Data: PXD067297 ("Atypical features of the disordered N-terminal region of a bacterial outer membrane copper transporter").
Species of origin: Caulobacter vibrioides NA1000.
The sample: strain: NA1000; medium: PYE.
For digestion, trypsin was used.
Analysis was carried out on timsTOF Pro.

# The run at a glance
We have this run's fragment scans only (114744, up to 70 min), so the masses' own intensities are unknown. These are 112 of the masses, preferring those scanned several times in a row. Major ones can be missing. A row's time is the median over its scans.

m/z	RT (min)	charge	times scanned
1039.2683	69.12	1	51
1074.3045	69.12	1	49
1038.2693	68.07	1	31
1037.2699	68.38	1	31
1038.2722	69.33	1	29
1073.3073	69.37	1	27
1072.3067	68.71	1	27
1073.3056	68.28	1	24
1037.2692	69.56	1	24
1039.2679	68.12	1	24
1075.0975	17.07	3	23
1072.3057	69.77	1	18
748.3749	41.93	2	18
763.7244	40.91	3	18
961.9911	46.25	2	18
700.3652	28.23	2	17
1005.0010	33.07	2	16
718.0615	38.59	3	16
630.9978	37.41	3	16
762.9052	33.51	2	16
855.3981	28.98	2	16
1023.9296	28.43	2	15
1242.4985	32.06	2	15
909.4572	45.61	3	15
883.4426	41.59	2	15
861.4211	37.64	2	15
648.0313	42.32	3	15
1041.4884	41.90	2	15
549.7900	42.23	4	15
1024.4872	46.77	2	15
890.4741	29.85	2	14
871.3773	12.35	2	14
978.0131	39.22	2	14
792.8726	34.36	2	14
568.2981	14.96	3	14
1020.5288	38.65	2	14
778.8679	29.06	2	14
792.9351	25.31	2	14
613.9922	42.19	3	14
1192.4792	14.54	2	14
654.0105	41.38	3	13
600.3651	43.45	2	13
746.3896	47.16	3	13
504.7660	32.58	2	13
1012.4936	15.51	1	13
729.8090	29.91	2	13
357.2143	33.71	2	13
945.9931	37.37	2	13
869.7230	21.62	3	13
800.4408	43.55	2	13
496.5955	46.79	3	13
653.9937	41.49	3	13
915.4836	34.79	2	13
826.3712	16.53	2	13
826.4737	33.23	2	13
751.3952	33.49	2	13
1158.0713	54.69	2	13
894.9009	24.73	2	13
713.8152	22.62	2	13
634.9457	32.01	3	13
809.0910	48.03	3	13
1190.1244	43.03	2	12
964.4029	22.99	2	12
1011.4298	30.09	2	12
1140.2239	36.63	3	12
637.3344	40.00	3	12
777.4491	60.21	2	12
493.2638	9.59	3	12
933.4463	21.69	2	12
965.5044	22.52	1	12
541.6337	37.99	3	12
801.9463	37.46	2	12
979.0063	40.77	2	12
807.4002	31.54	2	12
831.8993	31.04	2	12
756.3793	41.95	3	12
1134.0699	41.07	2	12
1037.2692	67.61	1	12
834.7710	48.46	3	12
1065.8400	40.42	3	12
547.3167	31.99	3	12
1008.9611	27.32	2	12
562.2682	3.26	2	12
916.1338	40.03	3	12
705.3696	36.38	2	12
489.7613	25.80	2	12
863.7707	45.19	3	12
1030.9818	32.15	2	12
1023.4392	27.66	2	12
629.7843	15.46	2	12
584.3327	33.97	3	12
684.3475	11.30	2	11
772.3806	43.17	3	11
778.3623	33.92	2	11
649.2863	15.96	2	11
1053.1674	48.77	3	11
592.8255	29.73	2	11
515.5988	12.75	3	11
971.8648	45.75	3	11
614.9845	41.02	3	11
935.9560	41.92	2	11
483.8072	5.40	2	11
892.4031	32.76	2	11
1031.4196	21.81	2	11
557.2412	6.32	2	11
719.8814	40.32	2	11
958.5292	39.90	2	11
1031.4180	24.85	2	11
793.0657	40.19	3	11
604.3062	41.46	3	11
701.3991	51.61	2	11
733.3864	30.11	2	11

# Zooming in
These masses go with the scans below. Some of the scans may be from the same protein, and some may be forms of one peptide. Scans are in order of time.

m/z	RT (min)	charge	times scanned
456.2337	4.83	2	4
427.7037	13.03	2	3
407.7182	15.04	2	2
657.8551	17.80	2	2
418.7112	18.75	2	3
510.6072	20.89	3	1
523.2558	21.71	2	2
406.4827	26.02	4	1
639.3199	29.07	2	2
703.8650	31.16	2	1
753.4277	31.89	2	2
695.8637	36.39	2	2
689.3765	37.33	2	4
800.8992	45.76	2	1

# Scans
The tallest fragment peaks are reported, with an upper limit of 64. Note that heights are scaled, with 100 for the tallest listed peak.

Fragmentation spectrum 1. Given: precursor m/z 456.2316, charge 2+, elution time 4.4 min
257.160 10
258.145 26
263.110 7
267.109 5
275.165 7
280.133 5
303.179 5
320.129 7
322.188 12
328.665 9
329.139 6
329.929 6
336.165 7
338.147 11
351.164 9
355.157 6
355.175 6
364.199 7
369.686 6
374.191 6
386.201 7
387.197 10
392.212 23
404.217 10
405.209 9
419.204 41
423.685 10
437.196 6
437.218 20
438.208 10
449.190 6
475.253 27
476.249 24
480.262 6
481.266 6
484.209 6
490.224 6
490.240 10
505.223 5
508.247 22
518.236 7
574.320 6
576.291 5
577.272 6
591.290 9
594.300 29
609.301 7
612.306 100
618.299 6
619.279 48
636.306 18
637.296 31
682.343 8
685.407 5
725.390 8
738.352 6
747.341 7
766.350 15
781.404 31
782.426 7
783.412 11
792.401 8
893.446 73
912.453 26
Top hit: EGIHAQ[Deamidated]QK, leaning, 75% or EGIHAQQ[Deamidated]K, doubtful, 20%
Protein: Alpha-S1-casein (CSN1S1, P02662, Bos taurus), a common contaminant
Interpreted peaks (first sequence): 404.217 is y3+ +Q[Deamidated]QK; 475.253 is y4+ +A; 612.306 is y5+ +H; 725.390 is y6+ +I; 782.426 is y7+ +G; 437.218 is b4+; 508.247 is b5+ +A; 637.296 is b6+ +Q[Deamidated]; 257.160 is y2-H2O+; 258.145 is y2-NH3+; 419.204 is b4-H2O+; 490.240 is b5-H2O+; 619.279 is b6-H2O+; 747.341 is b7-H2O+; 609.301 is a6+; 322.188 is internal IHA; 338.147 is internal HAQ[Deamidated]

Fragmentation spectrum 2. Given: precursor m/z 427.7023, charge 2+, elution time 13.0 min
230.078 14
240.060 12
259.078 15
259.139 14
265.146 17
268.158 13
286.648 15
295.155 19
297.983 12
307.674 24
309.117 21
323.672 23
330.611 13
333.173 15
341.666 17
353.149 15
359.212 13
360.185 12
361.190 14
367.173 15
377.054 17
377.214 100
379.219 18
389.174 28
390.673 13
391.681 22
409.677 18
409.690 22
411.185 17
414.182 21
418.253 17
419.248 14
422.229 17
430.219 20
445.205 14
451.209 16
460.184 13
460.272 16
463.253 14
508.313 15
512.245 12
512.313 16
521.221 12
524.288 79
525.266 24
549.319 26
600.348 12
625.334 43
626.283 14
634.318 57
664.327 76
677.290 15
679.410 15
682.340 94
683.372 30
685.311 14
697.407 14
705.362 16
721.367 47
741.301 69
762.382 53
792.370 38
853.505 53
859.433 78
Top hit: DGGTFTTR, fairly confident, 95%
Protein: Acyl-CoA thioesterase 2 (CCNA_03764, A0A0H3CDZ4)
Interpreted peaks: 377.214 is y3+ +TTR; 524.288 is y4+ +F; 625.334 is y5+ +T; 682.340 is y6+ +G; 230.078 is b3+ +DGG; 259.139 is y2-NH3+; 360.185 is y3-NH3+; 333.173 is y6-NH3++; 721.367 is y7-H2O+; 361.190 is y7-H2O++; 460.184 is b5-H2O+

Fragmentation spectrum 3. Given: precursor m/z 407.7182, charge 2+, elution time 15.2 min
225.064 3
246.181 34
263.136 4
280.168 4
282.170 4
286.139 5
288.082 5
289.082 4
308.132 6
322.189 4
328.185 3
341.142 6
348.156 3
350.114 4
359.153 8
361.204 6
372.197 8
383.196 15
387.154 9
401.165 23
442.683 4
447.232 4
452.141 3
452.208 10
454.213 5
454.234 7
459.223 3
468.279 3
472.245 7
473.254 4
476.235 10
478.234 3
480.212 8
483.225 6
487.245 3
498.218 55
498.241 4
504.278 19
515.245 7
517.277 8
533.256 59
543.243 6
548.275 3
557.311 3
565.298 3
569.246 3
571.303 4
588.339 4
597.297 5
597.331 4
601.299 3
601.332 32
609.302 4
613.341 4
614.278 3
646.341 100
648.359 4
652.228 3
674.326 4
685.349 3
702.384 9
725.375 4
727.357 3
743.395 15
Top hit: APLGDDVK, confident, 99%
Protein: Acyl-CoA thioesterase 2 (CCNA_03764, A0A0H3CDZ4)
Interpreted peaks: 246.181 is y2+ +VK; 361.204 is y3+ +D; 476.235 is y4+ +D; 533.256 is y5+ +G; 646.341 is y6+ +L; 743.395 is y7+ +P; 372.197 is y7++; 454.234 is b5+; 569.246 is b6+ +D; 515.245 is y5-H2O+; 725.375 is y7-H2O+; 286.139 is internal LGD; 288.082 is internal GDD; 387.154 is internal GDDV; 401.165 is internal LGDD; 498.218 is internal PLGDD

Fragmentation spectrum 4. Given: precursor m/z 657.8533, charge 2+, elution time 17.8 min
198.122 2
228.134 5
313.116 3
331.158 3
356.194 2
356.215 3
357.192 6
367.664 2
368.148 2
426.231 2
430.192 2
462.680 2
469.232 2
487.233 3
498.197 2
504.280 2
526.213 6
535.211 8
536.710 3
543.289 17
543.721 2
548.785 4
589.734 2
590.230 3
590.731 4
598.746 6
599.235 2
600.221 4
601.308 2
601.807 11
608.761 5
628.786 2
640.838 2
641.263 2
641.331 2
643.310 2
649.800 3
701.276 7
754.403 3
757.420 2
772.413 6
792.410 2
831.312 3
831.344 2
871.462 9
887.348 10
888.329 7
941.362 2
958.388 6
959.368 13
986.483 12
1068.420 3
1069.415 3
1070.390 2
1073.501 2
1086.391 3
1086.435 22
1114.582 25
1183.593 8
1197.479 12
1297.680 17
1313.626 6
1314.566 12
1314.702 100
Top hit: ISKDNTLPVGDR, confident, 99%
Protein: Ferrichrome-iron receptor (CCNA_01856, A0A0H3C999)
Interpreted peaks: 543.289 is y5+; 757.420 is y7+ +TL; 871.462 is y8+ +N; 986.483 is y9+ +D; 1114.582 is y10+ +K; 601.308 is y11++ +S; 772.413 is b7+; 548.785 is y10-H2O++; 1183.593 is y11-H2O+; 426.231 is b4-H2O+; 641.331 is b6-H2O+; 754.403 is b7-H2O+; 504.280 is b10-H2O++; 1314.702 is parent+; 331.158 is internal SKD

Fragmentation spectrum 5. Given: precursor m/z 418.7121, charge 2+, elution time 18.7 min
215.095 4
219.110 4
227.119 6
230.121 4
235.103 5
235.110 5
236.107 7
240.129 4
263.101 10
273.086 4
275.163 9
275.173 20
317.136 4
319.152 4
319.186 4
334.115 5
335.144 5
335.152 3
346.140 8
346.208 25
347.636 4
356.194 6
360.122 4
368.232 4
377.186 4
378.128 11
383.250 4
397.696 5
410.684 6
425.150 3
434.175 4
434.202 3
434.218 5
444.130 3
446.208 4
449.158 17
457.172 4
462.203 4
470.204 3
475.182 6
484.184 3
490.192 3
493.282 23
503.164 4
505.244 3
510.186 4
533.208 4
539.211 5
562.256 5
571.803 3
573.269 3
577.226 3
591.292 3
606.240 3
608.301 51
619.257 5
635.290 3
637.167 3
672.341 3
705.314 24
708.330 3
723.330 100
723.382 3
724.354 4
Top hit: no reliable match

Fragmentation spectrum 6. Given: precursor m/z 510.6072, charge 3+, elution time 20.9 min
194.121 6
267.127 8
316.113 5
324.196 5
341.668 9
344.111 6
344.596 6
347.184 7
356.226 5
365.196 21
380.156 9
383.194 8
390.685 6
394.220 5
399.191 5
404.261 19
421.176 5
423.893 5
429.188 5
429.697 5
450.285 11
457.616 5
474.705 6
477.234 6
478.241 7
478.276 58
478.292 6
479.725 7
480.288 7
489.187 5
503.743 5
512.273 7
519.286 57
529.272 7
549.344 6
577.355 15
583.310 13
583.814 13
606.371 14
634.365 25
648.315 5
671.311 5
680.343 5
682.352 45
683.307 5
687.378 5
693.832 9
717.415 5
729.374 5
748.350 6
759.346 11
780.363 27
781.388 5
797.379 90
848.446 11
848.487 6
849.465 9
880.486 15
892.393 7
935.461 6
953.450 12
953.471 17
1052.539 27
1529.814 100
Top hit: HQVLVGVDYDKTR, confident, 99%
Protein: Ferrichrome-iron receptor (CCNA_01856, A0A0H3C999)
Interpreted peaks: 404.261 is y3+ +KTR; 519.286 is y4+ +D; 682.352 is y5+ +Y; 797.379 is y6+ +D; 399.191 is y6++; 953.471 is y8+ +GV; 477.234 is y8++; 1052.539 is y9+ +V; 583.310 is y10++ +L; 365.196 is b3+ +HQV; 478.276 is b4+ +L; 577.355 is b5+ +V; 634.365 is b6+ +G; 848.446 is b8+ +VD; 194.121 is y3-NH3++; 780.363 is y6-NH3+; 390.685 is y6-NH3++; 935.461 is y8-H2O+; 347.184 is b3-H2O+; 606.371 is a6+; 583.814 is y10++ 13C

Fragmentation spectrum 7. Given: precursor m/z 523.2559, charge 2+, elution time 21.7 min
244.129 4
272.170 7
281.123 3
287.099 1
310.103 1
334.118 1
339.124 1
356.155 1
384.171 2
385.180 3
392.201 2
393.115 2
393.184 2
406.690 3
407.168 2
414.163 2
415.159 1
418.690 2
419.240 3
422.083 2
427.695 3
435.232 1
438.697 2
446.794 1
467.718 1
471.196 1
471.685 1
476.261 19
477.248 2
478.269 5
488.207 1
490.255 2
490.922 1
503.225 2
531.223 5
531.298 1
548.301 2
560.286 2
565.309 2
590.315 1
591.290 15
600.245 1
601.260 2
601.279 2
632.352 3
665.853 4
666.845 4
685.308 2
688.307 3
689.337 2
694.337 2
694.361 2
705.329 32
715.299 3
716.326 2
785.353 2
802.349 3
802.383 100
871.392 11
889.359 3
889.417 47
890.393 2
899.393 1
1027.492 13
Top hit: GVSPNDGFPR, confident, 99%
Protein: Acyl-CoA thioesterase 2 (CCNA_03764, A0A0H3CDZ4)
Interpreted peaks: 272.170 is y2+ +PR; 419.240 is y3+ +F; 476.261 is y4+ +G; 591.290 is y5+ +D; 705.329 is y6+ +N; 802.383 is y7+ +P; 889.417 is y8+ +S; 244.129 is b3+ +GVS; 871.392 is b9+; 688.307 is y6-NH3+; 785.353 is y7-NH3+; 393.184 is y7-NH3++; 287.099 is internal NDG; 414.163 is internal SPND

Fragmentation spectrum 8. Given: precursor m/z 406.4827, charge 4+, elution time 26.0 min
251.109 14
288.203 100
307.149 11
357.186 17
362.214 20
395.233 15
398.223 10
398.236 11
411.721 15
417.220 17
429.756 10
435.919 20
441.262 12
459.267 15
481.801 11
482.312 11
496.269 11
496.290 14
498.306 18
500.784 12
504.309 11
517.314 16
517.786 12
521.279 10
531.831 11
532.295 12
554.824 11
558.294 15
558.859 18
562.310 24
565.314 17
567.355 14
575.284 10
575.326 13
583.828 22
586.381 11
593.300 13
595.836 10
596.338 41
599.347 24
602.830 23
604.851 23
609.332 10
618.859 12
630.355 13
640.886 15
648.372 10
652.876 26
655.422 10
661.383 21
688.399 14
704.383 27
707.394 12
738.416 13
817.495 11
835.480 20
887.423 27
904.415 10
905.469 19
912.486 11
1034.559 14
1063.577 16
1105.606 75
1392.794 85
Top hit: MVAIAERPRPVDIR, fairly confident, 90%
Protein: Acyl-CoA thioesterase 2 (CCNA_03764, A0A0H3CDZ4)
Interpreted peaks: 288.203 is y2+ +IR; 599.347 is y5+ +PVD; 604.851 is y10++; 661.383 is y11++ +I; 441.262 is y11+++; 1392.794 is y12+ +A; 738.416 is y6-NH3+; 835.480 is y7-NH3+; 496.290 is y8-NH3++; 595.836 is y10-H2O++; 596.338 is y10-NH3++; 652.876 is y11-NH3++; 688.399 is y12-NH3++; 357.186 is internal AER

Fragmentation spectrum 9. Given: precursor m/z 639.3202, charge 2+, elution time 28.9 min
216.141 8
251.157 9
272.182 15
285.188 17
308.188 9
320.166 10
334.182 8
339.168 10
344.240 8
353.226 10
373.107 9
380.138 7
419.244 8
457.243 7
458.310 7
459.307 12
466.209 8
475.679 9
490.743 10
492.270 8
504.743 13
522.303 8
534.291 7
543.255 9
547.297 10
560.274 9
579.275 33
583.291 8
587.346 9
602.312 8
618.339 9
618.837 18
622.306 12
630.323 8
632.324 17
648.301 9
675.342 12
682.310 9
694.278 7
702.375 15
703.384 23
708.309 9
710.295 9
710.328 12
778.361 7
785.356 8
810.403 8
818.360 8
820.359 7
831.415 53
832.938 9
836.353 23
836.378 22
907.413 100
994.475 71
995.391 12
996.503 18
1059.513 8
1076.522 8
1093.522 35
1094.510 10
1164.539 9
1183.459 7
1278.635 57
Top hit: LASVAQEC[Carbamidomethyl]LMR, confident, 99%
Protein: Acyl-CoA thioesterase 2 (CCNA_03764, A0A0H3CDZ4)
Interpreted peaks: 419.244 is y3+ +LMR; 579.275 is y4+ +C[Carbamidomethyl]; 708.309 is y5+ +E; 836.378 is y6+ +Q; 907.413 is y7+ +A; 1093.522 is y9+ +SV; 1164.539 is y10+ +A; 818.360 is y6-H2O+; 630.323 is parent-H2O++

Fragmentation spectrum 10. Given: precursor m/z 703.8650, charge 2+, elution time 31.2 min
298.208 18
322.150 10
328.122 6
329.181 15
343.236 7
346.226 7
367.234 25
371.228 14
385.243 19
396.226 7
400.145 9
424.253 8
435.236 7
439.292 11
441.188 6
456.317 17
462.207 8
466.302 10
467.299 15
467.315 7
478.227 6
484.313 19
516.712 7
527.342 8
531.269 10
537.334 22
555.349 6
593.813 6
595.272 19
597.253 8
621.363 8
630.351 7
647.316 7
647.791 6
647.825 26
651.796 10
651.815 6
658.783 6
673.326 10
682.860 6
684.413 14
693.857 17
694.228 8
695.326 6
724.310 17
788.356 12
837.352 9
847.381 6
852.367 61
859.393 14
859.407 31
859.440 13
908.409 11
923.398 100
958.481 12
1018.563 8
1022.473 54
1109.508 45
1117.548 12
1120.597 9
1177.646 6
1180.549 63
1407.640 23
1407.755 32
Top hit: LLASVAQEC[Carbamidomethyl]LM[Oxidation]R, fairly confident, 90%
Protein: Acyl-CoA thioesterase 2 (CCNA_03764, A0A0H3CDZ4)
Interpreted peaks: 322.150 is y2+ +M[Oxidation]R; 435.236 is y3+ +L; 595.272 is y4+ +C[Carbamidomethyl]; 724.310 is y5+ +E; 852.367 is y6+ +Q; 923.398 is y7+ +A; 462.207 is y7++; 1022.473 is y8+ +V; 1109.508 is y9+ +S; 1180.549 is y10+ +A; 647.316 is y11++ +L; 298.208 is b3+ +LLA; 385.243 is b4+ +S; 484.313 is b5+ +V; 555.349 is b6+ +A; 531.269 is y4-CH4SO+; 859.407 is y7-CH4SO+; 958.481 is y8-CH4SO+; 367.234 is b4-H2O+; 466.302 is b5-H2O+; 537.334 is b6-H2O+; 456.317 is a5+; 329.181 is internal ASVA; 371.228 is internal LASV

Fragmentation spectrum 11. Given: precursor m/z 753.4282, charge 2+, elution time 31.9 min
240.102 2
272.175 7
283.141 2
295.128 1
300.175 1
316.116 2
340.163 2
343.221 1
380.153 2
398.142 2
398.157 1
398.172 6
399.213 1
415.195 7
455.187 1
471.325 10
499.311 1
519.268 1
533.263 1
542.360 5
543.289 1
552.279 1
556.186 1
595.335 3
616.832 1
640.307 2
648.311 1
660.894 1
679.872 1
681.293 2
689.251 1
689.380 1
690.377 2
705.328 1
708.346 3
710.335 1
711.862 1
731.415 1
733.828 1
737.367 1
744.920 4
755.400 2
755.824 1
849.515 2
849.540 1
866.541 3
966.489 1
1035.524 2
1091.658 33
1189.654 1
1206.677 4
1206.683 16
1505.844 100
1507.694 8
Top hit: WIDPQNPIAPVKK, fairly confident, 90%
Protein: Acyl-CoA thioesterase 2 (CCNA_03764, A0A0H3CDZ4)
Interpreted peaks: 471.325 is y4+; 542.360 is y5+ +A; 866.541 is y8+ +NPI; 1091.658 is y10+ +PQ; 1206.683 is y11+ +D; 300.175 is b2+ +WI; 415.195 is b3+ +D; 640.307 is b5+ +PQ; 1035.524 is b9+; 849.515 is y8-NH3+; 1189.654 is y11-NH3+; 595.335 is y11-NH3++; 272.175 is a2+; 744.920 is parent-NH3++; 1505.844 is parent+; 340.163 is internal PQN; 455.187 is internal DPQN

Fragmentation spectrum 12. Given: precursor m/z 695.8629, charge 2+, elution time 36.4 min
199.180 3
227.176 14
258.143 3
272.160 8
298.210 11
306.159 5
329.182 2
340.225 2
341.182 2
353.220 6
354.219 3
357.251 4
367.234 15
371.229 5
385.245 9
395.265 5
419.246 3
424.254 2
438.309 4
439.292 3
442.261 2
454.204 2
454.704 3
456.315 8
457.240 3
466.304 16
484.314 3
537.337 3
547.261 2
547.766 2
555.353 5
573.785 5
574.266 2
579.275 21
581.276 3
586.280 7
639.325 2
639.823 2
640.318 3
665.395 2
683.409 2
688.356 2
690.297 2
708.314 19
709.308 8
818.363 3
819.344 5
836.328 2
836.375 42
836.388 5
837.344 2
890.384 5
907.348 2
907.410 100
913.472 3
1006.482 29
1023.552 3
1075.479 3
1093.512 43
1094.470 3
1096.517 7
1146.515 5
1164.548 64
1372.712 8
Against scan 10, this peptide measures about 16.00 Da lighter. Shared peaks include scan 10's b3+, b4+, b5+ and b6+. Shifted by that mass, divided by the ion's charge: that scan's y4+ to 579.275, y5+ to 708.314, y6+ to 836.375, y7+ to 907.410, y7++ to 454.204.
Top hit: LLASVAQEC[Carbamidomethyl]LMR, confident, 99%
Protein: Acyl-CoA thioesterase 2 (CCNA_03764, A0A0H3CDZ4)
Interpreted peaks: 306.159 is y2+ +MR; 419.246 is y3+ +L; 579.275 is y4+ +C[Carbamidomethyl]; 708.314 is y5+ +E; 836.375 is y6+ +Q; 907.410 is y7+ +A; 454.204 is y7++; 1006.482 is y8+ +V; 1093.512 is y9+ +S; 547.261 is y9++; 1164.548 is y10+ +A; 639.325 is y11++ +L; 227.176 is b2+ +LL; 298.210 is b3+ +A; 385.245 is b4+ +S; 484.314 is b5+ +V; 555.353 is b6+ +A; 683.409 is b7+ +Q; 690.297 is y5-H2O+; 818.363 is y6-H2O+; 819.344 is y6-NH3+; 890.384 is y7-NH3+; 574.266 is y10-NH3++; 367.234 is b4-H2O+; 466.304 is b5-H2O+; 537.337 is b6-H2O+; 665.395 is b7-H2O+; 199.180 is a2+; 357.251 is a4+; 258.143 is internal ASV; 272.160 is internal LAS; 329.182 is internal ASVA; 371.229 is internal LASV; 454.704 is y7++ 13C; 547.766 is y9++ 13C; 639.823 is y11++ 13C

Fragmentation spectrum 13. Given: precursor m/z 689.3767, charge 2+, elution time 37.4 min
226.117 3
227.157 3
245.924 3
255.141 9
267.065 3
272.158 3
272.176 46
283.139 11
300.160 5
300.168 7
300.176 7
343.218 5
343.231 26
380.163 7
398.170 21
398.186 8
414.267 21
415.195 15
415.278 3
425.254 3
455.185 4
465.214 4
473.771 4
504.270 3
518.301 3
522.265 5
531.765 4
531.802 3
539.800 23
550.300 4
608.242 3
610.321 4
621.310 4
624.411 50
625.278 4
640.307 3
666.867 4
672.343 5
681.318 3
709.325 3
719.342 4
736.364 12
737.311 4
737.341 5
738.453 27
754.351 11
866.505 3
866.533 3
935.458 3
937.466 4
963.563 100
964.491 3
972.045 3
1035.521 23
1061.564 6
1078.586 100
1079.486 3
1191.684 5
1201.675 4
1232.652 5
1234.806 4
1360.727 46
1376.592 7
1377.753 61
Compared with scan 11, the neutral mass is about 128.10 Da lighter. The peaks in common include that scan's b2+, b3+, b5+ and b9+. Shifted by that mass: scan 11's y4+ to 343.231 (y3+ here), y5+ to 414.267 (y4+ here), y8+ to 738.453 (y7+ here), y10+ to 963.563 (y9+ here), y11+ to 1078.586 (y10+ here).
Top hit: WIDPQNPIAPVK, confident, 99%
Protein: Acyl-CoA thioesterase 2 (CCNA_03764, A0A0H3CDZ4)
Interpreted peaks: 343.231 is y3+ +PVK; 414.267 is y4+ +A; 624.411 is y6+ +PI; 738.453 is y7+ +N; 866.505 is y8+ +Q; 963.563 is y9+ +P; 1078.586 is y10+ +D; 539.800 is y10++; 1191.684 is y11+ +I; 300.168 is b2+ +WI; 415.195 is b3+ +D; 640.307 is b5+ +PQ; 754.351 is b6+ +N; 964.491 is b8+ +PI; 1035.521 is b9+ +A; 473.771 is y9-NH3++; 1061.564 is y10-NH3+; 737.311 is b6-NH3+; 272.176 is a2+; 1377.753 is parent+; 226.117 is internal PQ; 455.185 is internal DPQN; 550.300 is internal PQNPI

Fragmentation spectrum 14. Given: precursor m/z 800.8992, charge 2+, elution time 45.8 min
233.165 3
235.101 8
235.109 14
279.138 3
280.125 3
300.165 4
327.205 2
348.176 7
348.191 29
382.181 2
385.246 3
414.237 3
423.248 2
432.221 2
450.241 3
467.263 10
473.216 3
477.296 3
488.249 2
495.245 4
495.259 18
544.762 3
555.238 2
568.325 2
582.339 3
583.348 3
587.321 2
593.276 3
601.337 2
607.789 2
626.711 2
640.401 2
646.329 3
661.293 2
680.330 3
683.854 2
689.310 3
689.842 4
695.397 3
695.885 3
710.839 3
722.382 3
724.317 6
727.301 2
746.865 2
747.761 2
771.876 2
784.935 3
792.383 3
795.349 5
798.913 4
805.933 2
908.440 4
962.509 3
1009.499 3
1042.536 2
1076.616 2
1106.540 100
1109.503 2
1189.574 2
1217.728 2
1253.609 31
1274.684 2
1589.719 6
Top hit: YAIFPTLAVEM[Oxidation]SDK, confident, 99%
Protein: Ferrichrome-iron receptor (CCNA_01856, A0A0H3C999)
Interpreted peaks: 724.317 is y6+; 795.349 is y7+ +A; 908.440 is y8+ +L; 1009.499 is y9+ +T; 1106.540 is y10+ +P; 1253.609 is y11+ +F; 683.854 is y12++ +I; 235.109 is b2+ +YA; 348.191 is b3+ +I; 495.259 is b4+ +F; 1042.536 is y10-CH4SO+; 544.762 is y10-H2O++; 467.263 is a4+; 792.383 is parent-NH3++; 385.246 is internal TLAV

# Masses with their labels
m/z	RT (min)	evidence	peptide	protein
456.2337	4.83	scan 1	EGIHAQ[Deamidated]QK (site uncertain)	CSN1S1 of Bos taurus, a contaminant
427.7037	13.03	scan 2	DGGTFTTR	Acyl-CoA thioesterase 2 (A0A0H3CDZ4)
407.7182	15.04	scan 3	APLGDDVK	Acyl-CoA thioesterase 2 (A0A0H3CDZ4)
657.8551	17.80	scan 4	ISKDNTLPVGDR	Ferrichrome-iron receptor (A0A0H3C999)
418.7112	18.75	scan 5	unknown	-
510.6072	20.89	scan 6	HQVLVGVDYDKTR	Ferrichrome-iron receptor (A0A0H3C999)
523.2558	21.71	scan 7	GVSPNDGFPR	Acyl-CoA thioesterase 2 (A0A0H3CDZ4)
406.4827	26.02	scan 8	MVAIAERPRPVDIR	Acyl-CoA thioesterase 2 (A0A0H3CDZ4)
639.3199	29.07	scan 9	LASVAQEC[Carbamidomethyl]LMR	Acyl-CoA thioesterase 2 (A0A0H3CDZ4)
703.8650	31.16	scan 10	LLASVAQEC[Carbamidomethyl]LM[Oxidation]R	Acyl-CoA thioesterase 2 (A0A0H3CDZ4)
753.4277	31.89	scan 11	WIDPQNPIAPVKK	Acyl-CoA thioesterase 2 (A0A0H3CDZ4)
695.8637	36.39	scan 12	LLASVAQEC[Carbamidomethyl]LMR	Acyl-CoA thioesterase 2 (A0A0H3CDZ4)
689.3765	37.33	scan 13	WIDPQNPIAPVK	Acyl-CoA thioesterase 2 (A0A0H3CDZ4)
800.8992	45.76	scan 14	YAIFPTLAVEM[Oxidation]SDK	Ferrichrome-iron receptor (A0A0H3C999)

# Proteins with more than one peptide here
- Scans 2, 3, 7, 8, 9, 10, 11, 12 and 13: 8 peptides of Acyl-CoA thioesterase 2 (CCNA_03764, A0A0H3CDZ4). These scans cover residues 23-32, 81-88, 146-172, 184-191 and 270-281 of its 284 residues.
- Scans 4, 6 and 14: 3 peptides of Ferrichrome-iron receptor (CCNA_01856, A0A0H3C999). These scans cover residues 262-275, 400-412 and 615-626 of its 732 residues.